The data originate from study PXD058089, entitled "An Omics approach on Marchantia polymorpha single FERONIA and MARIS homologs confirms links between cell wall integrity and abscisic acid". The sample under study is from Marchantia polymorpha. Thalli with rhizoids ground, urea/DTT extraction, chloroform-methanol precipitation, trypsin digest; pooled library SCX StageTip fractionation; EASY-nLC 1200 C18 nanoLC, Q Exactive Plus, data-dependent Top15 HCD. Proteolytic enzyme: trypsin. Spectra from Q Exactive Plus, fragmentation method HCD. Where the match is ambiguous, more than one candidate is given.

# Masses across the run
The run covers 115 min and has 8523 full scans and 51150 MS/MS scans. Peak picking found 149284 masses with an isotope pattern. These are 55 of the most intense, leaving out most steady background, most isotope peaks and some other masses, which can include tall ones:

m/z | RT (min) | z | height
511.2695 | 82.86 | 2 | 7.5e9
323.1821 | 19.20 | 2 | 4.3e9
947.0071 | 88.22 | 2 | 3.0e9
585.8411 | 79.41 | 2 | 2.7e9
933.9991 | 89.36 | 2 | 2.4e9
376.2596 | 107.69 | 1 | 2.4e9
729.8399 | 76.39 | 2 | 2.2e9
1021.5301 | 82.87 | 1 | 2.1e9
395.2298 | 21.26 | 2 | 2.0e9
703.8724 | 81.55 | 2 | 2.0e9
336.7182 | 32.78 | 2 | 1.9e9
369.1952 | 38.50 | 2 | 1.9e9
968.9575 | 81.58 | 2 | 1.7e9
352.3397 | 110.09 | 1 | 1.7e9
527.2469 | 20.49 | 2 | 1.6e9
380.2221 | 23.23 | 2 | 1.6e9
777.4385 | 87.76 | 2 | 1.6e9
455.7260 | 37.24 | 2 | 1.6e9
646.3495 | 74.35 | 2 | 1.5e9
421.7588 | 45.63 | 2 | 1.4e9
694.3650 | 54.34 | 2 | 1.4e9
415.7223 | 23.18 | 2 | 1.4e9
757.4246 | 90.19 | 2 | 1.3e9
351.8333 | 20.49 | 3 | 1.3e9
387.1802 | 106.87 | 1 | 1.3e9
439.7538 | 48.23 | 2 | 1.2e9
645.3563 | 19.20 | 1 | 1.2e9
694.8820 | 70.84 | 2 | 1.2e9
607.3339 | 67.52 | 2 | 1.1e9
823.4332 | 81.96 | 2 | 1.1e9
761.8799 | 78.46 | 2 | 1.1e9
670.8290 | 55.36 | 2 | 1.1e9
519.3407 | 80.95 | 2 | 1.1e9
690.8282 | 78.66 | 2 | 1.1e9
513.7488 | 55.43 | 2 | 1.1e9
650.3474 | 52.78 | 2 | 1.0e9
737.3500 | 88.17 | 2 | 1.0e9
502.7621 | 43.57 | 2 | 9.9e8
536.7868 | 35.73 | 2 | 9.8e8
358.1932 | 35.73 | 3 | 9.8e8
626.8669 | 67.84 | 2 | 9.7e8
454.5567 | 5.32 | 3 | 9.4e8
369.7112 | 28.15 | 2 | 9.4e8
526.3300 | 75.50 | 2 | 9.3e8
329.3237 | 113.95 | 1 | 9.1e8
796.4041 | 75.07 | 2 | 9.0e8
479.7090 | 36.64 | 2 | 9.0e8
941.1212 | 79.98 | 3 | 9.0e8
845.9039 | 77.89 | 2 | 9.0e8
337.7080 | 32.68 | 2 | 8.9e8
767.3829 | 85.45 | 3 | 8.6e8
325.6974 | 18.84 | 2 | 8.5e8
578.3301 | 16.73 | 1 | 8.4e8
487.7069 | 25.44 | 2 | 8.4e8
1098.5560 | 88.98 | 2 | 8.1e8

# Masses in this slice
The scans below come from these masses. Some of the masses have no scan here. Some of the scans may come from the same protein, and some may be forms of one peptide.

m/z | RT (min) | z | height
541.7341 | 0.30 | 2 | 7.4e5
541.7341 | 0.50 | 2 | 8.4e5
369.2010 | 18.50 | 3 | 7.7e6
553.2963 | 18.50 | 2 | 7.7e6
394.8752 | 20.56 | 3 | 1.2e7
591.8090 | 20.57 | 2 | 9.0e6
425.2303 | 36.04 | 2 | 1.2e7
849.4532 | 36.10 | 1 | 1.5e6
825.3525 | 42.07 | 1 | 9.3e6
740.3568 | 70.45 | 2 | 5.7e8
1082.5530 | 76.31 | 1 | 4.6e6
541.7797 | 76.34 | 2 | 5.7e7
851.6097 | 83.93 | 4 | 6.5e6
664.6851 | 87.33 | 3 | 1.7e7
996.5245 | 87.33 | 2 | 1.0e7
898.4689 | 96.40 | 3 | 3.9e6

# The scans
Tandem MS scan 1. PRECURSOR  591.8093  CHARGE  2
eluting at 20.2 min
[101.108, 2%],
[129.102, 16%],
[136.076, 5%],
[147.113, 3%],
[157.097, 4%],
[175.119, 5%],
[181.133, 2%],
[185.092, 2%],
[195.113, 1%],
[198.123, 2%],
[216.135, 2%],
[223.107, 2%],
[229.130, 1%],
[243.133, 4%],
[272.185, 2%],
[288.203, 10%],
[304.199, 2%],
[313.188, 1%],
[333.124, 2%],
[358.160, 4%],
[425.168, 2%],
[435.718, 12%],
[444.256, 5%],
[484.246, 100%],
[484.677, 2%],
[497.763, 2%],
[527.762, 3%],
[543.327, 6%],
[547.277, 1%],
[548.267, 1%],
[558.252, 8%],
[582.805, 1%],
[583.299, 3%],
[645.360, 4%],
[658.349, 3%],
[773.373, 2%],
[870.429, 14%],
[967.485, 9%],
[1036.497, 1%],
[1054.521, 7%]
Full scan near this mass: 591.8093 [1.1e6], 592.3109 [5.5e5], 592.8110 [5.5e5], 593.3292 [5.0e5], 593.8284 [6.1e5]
Ranking: {"KSPPDDVPATR": "99%"}
Source protein: NAD(P)-binding domain-containing protein (AXG93_960s1210, A0A176VIE5)
Fragment annotation: {"175.119": "y1", "444.256": "y4", "543.327": "y5", "658.349": "y6", "773.373": "y7", "870.429": "y8", "435.718": "y8++", "967.485": "y9", "484.246": "y9++", "1054.521": "y10", "527.762": "y10++", "216.135": "b2", "313.188": "b3", "1036.497": "y10-H2O", "198.123": "b2-H2O", "101.108": "a1", "582.805": "precursor-H2O++", "583.299": "precursor-NH3++", "157.097": "int. SP-CO", "185.092": "int. SP", "195.113": "int. PP", "425.168": "int. PPDD"}

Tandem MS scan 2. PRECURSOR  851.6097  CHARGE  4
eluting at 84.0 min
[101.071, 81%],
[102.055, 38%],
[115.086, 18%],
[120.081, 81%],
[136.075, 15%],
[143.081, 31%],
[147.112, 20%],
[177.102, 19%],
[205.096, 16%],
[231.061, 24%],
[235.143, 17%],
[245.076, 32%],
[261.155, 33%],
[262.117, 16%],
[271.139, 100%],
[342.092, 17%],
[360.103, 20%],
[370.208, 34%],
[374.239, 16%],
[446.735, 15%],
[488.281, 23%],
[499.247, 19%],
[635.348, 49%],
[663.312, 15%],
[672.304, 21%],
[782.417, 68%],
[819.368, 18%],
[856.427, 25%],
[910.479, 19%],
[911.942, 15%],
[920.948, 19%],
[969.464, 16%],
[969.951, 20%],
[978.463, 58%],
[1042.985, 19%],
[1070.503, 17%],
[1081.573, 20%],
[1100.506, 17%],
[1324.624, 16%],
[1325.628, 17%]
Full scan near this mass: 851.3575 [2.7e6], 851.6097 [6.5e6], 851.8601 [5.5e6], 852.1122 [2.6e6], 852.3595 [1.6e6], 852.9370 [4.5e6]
Ranking: {"AAQVEDDEDDDDEDEERPNFGTQFFNLGGK selected as M+1": "99%"}
Source protein: NAD(P)-binding domain-containing protein (AXG93_960s1210, A0A176VIE5)
Fragment annotation: {"147.112": "y1", "261.155": "y3", "374.239": "y4", "488.281": "y5", "635.348": "y6", "782.417": "y7", "910.479": "y8", "856.427": "y15++", "920.948": "y16++", "978.463": "y17++", "1042.985": "y18++", "1100.506": "y19++", "143.081": "b2", "271.139": "b3", "370.208": "b4", "499.247": "b5", "911.942": "y16-H2O++", "969.464": "y17-H2O++", "969.951": "y17-NH3++", "115.086": "a2", "177.102": "int. FG-CO", "205.096": "int. FG", "231.061": "int. DD", "245.076": "int. ED", "262.117": "int. NF", "342.092": "int. EDD-H2O", "360.103": "int. EDD", "101.071": "imm(Q)", "102.055": "imm(E)", "120.081": "imm(F)"}

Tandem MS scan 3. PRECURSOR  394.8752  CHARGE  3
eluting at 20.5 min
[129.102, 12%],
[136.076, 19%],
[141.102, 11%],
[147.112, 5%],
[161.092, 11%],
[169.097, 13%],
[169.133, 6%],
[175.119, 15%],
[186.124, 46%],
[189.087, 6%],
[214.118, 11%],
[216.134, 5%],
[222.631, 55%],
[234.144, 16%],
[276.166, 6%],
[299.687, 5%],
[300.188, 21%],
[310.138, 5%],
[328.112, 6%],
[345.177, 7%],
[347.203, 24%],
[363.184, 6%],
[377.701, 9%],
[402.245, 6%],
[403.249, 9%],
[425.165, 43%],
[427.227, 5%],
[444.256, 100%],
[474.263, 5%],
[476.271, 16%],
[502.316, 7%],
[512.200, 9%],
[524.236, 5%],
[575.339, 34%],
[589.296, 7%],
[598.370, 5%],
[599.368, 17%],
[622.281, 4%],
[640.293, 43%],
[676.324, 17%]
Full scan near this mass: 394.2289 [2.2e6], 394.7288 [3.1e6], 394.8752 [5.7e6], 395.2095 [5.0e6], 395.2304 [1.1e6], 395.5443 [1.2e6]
Same neutral mass as scan 1, at another charge and at about the same time. The peaks in common include that scan's b2, y1 and y4.
Ranking: {"KSPPDDVPATR": "99%"}
Source protein: NAD(P)-binding domain-containing protein (AXG93_960s1210, A0A176VIE5)
Fragment annotation: {"175.119": "y1", "276.166": "y2", "347.203": "y3", "444.256": "y4", "222.631": "y4++", "216.134": "b2", "640.293": "b6", "427.227": "y4-NH3", "214.118": "y4-NH3++", "622.281": "b6-H2O", "141.102": "int. PA-CO", "169.097": "int. PA", "310.138": "int. PPD", "328.112": "int. PDD", "425.165": "int. PPDD", "524.236": "int. PPDDV"}

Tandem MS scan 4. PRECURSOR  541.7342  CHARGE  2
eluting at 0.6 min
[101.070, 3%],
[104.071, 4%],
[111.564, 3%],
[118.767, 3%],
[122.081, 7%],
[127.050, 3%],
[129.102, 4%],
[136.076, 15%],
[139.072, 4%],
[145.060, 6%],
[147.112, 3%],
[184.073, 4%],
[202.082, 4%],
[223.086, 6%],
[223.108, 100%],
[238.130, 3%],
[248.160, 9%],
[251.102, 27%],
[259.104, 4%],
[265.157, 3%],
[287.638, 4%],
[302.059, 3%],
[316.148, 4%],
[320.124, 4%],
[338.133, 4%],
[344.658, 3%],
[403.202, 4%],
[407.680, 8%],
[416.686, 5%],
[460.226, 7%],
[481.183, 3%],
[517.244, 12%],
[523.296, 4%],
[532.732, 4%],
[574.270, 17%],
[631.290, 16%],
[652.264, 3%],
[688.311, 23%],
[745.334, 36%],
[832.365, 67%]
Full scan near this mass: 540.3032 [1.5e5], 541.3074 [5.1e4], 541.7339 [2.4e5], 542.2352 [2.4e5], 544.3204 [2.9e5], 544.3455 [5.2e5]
Ranking: {"SYSGGGGGGGGGGR": "99%"}
Source protein: Uncharacterized protein (Mp_3g13950, A0AAF6B0K1)
Fragment annotation: {"403.202": "y5", "460.226": "y6", "517.244": "y7", "574.270": "y8", "287.638": "y8++", "631.290": "y9", "316.148": "y9++", "688.311": "y10", "344.658": "y10++", "745.334": "y11", "832.365": "y12", "416.686": "y12++", "251.102": "b2", "338.133": "b3", "407.680": "y12-H2O++", "320.124": "b3-H2O", "223.108": "a2", "532.732": "precursor-H2O++", "127.050": "int. SG-H2O", "145.060": "int. SG", "184.073": "int. SGG-H2O", "202.082": "int. SGG", "259.104": "int. SGGG", "136.076": "imm(Y)"}

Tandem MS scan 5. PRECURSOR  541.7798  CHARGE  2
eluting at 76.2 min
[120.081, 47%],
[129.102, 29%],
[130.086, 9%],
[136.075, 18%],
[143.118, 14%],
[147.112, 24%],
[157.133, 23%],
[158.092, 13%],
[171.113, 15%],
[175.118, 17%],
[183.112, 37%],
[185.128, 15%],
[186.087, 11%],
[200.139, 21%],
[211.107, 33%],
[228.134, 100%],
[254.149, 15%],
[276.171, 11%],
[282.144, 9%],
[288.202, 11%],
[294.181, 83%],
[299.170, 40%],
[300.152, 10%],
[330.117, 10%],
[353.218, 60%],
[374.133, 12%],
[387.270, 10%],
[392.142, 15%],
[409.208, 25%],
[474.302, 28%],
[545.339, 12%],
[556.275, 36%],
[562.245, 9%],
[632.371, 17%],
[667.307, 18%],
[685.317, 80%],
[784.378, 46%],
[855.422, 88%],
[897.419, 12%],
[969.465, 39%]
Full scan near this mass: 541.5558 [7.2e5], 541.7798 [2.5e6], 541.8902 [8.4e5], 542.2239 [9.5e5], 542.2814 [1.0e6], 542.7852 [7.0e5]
Ranking: {"LNAVEFDFK": "99%"}
Source protein: NAD(P)-binding domain-containing protein (AXG93_960s1210, A0A176VIE5)
Fragment annotation: {"147.112": "y1", "294.181": "y2", "409.208": "y3", "556.275": "y4", "685.317": "y5", "855.422": "y7", "969.465": "y8", "228.134": "b2", "299.170": "b3", "129.102": "y1-H2O", "130.086": "y1-NH3", "276.171": "y2-H2O", "667.307": "y5-H2O", "211.107": "b2-NH3", "282.144": "b3-NH3", "200.139": "a2", "143.118": "int. AV-CO", "158.092": "int. NA-CO", "171.113": "int. AV", "186.087": "int. NA", "300.152": "int. AVE", "374.133": "int. EFD-H2O", "392.142": "int. EFD", "120.081": "imm(F)"}

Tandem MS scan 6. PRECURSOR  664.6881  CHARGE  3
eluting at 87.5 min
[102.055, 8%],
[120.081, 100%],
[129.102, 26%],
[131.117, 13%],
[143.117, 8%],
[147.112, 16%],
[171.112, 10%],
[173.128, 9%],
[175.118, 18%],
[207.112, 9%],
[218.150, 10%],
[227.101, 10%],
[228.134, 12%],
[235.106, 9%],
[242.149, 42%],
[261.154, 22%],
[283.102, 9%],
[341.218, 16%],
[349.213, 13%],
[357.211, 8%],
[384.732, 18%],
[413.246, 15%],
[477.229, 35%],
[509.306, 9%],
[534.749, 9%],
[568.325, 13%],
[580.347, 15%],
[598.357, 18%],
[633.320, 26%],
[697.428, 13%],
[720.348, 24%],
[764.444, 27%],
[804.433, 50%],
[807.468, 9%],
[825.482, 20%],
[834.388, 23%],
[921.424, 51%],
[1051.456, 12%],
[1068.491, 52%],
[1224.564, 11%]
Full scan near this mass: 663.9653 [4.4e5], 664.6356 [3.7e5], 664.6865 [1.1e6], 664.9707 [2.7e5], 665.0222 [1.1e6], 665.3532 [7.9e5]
Ranking: {"IQVASVVAGVFSNSGVSENK": "99%"}
Source protein: NAD(P)-binding domain-containing protein (AXG93_960s1210, A0A176VIE5)
Fragment annotation: {"147.112": "y1", "261.154": "y2", "477.229": "y4", "633.320": "y6", "720.348": "y7", "834.388": "y8", "921.424": "y9", "1068.491": "y10", "534.749": "y10++", "242.149": "b2", "341.218": "b3", "598.357": "b6", "697.428": "b7", "825.482": "b9", "129.102": "y1-H2O", "1051.456": "y10-NH3", "580.347": "b6-H2O", "807.468": "b9-H2O", "143.117": "int. VA-CO", "171.112": "int. VA", "207.112": "int. FS-CO", "228.134": "int. QV", "235.106": "int. FS", "357.211": "int. VASV", "102.055": "imm(E)", "120.081": "imm(F)"}

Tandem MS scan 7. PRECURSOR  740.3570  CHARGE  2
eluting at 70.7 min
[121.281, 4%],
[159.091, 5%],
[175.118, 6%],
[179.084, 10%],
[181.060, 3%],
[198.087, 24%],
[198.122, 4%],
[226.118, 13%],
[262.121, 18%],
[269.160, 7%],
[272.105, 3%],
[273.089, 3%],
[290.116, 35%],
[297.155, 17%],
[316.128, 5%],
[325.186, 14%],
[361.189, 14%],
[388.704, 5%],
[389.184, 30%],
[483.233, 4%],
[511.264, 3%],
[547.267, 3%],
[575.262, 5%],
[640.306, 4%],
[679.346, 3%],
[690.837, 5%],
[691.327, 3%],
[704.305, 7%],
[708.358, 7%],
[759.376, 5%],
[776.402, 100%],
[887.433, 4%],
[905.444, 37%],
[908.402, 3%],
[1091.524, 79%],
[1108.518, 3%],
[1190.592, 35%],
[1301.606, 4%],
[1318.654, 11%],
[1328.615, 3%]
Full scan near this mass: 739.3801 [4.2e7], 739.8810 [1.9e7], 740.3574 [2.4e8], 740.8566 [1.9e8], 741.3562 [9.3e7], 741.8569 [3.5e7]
Ranking: no confident match

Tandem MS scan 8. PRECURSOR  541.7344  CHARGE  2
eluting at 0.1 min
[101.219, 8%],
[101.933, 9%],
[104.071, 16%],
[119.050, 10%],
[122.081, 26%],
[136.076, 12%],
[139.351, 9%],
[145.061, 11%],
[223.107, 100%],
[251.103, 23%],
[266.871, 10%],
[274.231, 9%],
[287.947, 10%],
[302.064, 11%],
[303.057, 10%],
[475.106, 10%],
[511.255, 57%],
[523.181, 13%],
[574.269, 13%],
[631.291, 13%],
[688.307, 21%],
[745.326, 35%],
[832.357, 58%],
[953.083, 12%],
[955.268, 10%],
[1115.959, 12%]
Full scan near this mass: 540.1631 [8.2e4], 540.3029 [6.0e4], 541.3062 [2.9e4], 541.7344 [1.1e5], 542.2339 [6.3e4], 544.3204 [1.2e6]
The same precursor as scan 4. Recurring here: scan 4's b2, y8, y9, y10, y11 and y12.
Ranking: {"SYSGGGGGGGGGGR": "90%"}
Source protein: Uncharacterized protein (Mp_3g13950, A0AAF6B0K1)
Fragment annotation: {"574.269": "y8", "631.291": "y9", "688.307": "y10", "745.326": "y11", "832.357": "y12", "251.103": "b2", "223.107": "a2", "145.061": "int. SG", "136.076": "imm(Y)"}

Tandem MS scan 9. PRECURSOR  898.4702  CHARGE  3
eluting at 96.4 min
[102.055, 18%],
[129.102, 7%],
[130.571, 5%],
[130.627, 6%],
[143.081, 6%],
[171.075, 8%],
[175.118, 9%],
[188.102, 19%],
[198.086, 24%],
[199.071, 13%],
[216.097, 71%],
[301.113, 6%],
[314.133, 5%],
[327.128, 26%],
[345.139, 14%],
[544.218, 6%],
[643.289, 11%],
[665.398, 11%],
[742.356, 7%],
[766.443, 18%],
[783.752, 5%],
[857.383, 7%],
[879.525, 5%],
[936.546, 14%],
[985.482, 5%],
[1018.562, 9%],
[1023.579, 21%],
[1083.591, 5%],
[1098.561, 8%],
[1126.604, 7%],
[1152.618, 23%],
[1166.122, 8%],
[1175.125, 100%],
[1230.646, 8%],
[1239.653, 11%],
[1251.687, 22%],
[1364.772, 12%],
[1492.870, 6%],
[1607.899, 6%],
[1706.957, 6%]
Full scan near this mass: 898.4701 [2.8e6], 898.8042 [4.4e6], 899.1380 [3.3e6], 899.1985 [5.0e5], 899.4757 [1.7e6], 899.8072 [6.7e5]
Ranking: {"NTEPSETEVVDKIVESGLTYTIIR": "99%"}
Source protein: NAD(P)-binding domain-containing protein (AXG93_960s1210, A0A176VIE5)
Fragment annotation: {"175.118": "y1", "665.398": "y5", "766.443": "y6", "879.525": "y7", "936.546": "y8", "1023.579": "y9", "1152.618": "y10", "1251.687": "y11", "1364.772": "y12", "1492.870": "y13", "1607.899": "y14", "1706.957": "y15", "1018.562": "y18++", "1126.604": "y20++", "1175.125": "y21++", "783.752": "y21+++", "1239.653": "y22++", "216.097": "b2", "345.139": "b3", "1166.122": "y21-H2O++", "1230.646": "y22-H2O++", "198.086": "b2-H2O", "199.071": "b2-NH3", "327.128": "b3-H2O", "188.102": "a2", "314.133": "int. EPS", "544.218": "int. PSETE", "643.289": "int. PSETEV", "102.055": "imm(E)"}

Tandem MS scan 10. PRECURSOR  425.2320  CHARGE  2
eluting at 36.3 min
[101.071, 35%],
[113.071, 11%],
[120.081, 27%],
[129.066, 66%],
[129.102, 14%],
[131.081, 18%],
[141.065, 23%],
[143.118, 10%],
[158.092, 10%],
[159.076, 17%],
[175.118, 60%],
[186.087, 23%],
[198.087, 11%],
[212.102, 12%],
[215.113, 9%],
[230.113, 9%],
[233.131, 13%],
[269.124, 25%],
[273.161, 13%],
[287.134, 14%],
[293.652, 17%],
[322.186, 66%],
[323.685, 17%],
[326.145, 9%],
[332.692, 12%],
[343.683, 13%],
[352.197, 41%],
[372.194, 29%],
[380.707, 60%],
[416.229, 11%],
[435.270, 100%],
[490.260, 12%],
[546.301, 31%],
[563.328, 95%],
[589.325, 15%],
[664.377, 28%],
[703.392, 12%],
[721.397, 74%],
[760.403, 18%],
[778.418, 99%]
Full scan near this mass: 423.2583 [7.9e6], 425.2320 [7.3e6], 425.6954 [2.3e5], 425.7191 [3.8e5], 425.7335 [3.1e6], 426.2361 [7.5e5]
Ranking: {"AGGTQLFR": "99%"}
Source protein: NAD(P)-binding domain-containing protein (AXG93_960s1210, A0A176VIE5)
Fragment annotation: {"175.118": "y1", "322.186": "y2", "435.270": "y3", "563.328": "y4", "664.377": "y5", "332.692": "y5++", "721.397": "y6", "778.418": "y7", "129.066": "b2", "186.087": "b3", "287.134": "b4", "546.301": "y4-NH3", "323.685": "y5-H2O++", "703.392": "y6-H2O", "352.197": "y6-H2O++", "760.403": "y7-H2O", "380.707": "y7-H2O++", "269.124": "b4-H2O", "101.071": "a2", "158.092": "a3", "416.229": "precursor-H2O++", "131.081": "int. GT-CO", "141.065": "int. GT-H2O", "159.076": "int. GT", "212.102": "int. TQ-H2O", "230.113": "int. TQ", "120.081": "imm(F)"}

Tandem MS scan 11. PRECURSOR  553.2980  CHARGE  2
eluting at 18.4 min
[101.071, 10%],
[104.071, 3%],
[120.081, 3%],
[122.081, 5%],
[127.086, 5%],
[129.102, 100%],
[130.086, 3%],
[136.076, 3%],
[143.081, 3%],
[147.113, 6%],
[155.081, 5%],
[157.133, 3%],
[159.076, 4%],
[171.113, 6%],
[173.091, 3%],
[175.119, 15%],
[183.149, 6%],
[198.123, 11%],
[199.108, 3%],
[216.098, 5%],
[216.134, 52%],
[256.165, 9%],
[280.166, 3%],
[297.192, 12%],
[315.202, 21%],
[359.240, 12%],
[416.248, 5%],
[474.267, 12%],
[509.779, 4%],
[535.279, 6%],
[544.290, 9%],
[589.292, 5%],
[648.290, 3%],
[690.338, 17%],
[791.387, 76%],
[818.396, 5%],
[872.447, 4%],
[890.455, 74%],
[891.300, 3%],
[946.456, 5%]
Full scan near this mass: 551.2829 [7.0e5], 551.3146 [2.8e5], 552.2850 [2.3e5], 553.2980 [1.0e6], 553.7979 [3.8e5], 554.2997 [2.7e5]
Ranking: {"SKVTTDDALR": "99%"}
Source protein: NAD(P)-binding domain-containing protein (AXG93_960s1210, A0A176VIE5)
Fragment annotation: {"175.119": "y1", "359.240": "y3", "474.267": "y4", "589.292": "y5", "690.338": "y6", "791.387": "y7", "890.455": "y8", "509.779": "y9++", "216.134": "b2", "315.202": "b3", "416.248": "b4", "872.447": "y8-H2O", "198.123": "b2-H2O", "199.108": "b2-NH3", "297.192": "b3-H2O", "544.290": "precursor-H2O++"}

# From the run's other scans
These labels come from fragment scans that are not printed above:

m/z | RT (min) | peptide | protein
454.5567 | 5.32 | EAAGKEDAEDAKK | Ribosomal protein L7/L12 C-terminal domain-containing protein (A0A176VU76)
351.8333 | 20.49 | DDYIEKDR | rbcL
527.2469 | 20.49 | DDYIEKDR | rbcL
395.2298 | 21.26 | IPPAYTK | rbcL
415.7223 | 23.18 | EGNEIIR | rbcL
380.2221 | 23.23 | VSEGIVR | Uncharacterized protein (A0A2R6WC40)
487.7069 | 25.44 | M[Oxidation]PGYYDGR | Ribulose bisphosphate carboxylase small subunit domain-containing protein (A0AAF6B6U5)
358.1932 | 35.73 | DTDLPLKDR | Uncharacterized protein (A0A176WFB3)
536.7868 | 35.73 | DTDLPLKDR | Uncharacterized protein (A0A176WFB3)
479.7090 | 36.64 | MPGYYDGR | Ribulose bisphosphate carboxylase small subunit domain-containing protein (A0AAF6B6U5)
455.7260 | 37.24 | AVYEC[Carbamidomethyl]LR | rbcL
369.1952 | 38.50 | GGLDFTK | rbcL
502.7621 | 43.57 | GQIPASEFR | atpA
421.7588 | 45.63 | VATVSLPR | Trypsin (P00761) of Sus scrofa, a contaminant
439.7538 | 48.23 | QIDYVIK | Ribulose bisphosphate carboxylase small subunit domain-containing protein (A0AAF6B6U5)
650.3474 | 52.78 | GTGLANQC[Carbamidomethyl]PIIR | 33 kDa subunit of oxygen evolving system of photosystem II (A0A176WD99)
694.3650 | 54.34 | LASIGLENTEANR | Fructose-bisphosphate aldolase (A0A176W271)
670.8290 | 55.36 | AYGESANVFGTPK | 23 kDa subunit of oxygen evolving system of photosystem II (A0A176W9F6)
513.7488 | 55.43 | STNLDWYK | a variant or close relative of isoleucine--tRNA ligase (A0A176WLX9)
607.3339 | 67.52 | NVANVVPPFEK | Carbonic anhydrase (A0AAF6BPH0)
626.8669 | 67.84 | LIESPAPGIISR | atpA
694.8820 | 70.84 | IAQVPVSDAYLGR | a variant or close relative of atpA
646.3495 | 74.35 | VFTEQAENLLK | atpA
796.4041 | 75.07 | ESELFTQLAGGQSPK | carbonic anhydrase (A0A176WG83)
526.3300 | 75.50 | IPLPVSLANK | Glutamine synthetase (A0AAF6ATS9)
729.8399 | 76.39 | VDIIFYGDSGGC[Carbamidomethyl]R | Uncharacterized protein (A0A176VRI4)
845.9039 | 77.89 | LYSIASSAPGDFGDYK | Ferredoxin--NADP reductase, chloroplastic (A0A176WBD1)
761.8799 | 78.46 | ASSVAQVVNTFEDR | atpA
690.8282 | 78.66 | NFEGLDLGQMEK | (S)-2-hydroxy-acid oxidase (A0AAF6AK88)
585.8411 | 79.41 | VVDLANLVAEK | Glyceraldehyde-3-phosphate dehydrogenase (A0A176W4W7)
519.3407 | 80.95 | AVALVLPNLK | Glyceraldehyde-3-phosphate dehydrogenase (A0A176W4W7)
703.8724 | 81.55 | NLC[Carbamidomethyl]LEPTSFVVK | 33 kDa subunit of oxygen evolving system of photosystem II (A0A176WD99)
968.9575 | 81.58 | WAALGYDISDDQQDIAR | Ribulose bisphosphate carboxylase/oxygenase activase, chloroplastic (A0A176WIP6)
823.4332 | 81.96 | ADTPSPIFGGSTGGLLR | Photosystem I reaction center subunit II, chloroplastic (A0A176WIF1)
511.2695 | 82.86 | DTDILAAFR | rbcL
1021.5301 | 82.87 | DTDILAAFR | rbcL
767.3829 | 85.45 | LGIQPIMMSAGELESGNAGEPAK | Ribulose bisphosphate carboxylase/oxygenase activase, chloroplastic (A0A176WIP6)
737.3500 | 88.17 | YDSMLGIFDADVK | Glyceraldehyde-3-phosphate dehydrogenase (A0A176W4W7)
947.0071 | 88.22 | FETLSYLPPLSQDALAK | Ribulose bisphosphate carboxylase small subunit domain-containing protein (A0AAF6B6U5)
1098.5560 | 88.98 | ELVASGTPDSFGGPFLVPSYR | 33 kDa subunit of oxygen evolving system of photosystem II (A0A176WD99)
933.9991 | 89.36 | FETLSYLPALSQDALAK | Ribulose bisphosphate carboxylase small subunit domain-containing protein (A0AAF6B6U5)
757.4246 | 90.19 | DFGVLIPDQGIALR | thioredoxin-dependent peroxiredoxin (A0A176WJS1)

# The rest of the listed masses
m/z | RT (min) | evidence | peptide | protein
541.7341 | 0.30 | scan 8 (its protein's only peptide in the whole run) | SYSGGGGGGGGGGR | Uncharacterized protein (A0AAF6B0K1) (rests on one peptide)
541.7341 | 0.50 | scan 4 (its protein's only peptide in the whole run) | SYSGGGGGGGGGGR | Uncharacterized protein (A0AAF6B0K1) (rests on one peptide)
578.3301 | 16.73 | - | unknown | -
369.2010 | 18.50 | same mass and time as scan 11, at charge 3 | SKVTTDDALR | NAD(P)-binding domain-containing protein (A0A176VIE5)
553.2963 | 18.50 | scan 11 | SKVTTDDALR | NAD(P)-binding domain-containing protein (A0A176VIE5)
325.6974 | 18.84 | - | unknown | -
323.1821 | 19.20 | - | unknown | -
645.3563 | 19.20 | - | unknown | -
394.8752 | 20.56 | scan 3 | KSPPDDVPATR | NAD(P)-binding domain-containing protein (A0A176VIE5)
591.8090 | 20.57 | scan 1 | KSPPDDVPATR | NAD(P)-binding domain-containing protein (A0A176VIE5)
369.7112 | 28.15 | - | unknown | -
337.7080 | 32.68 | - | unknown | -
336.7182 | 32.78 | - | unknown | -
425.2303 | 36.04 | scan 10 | AGGTQLFR | NAD(P)-binding domain-containing protein (A0A176VIE5)
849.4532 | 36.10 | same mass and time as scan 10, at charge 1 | AGGTQLFR | NAD(P)-binding domain-containing protein (A0A176VIE5)
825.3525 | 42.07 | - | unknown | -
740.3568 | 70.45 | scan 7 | unknown | -
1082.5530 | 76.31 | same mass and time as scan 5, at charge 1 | LNAVEFDFK | NAD(P)-binding domain-containing protein (A0A176VIE5)
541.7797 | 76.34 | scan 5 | LNAVEFDFK | NAD(P)-binding domain-containing protein (A0A176VIE5)
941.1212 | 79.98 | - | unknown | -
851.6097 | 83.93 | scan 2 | AAQVEDDEDDDDEDEERPNFGTQFFNLGGK selected as M+1 | NAD(P)-binding domain-containing protein (A0A176VIE5)
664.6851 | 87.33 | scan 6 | IQVASVVAGVFSNSGVSENK | NAD(P)-binding domain-containing protein (A0A176VIE5)
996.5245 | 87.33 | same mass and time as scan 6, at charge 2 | IQVASVVAGVFSNSGVSENK | NAD(P)-binding domain-containing protein (A0A176VIE5)
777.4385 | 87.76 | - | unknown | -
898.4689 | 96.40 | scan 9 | NTEPSETEVVDKIVESGLTYTIIR | NAD(P)-binding domain-containing protein (A0A176VIE5)
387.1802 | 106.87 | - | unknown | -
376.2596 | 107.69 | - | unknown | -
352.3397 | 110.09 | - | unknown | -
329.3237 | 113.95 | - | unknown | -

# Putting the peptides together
- Scans 1, 2, 3, 5, 6, 9, 10 and 11: 7 peptides of NAD(P)-binding domain-containing protein (AXG93_960s1210, A0A176VIE5). These scans cover residues 91-109, 115-144, 246-254, 282-291, 336-359 and 393-412 of its 630 residues.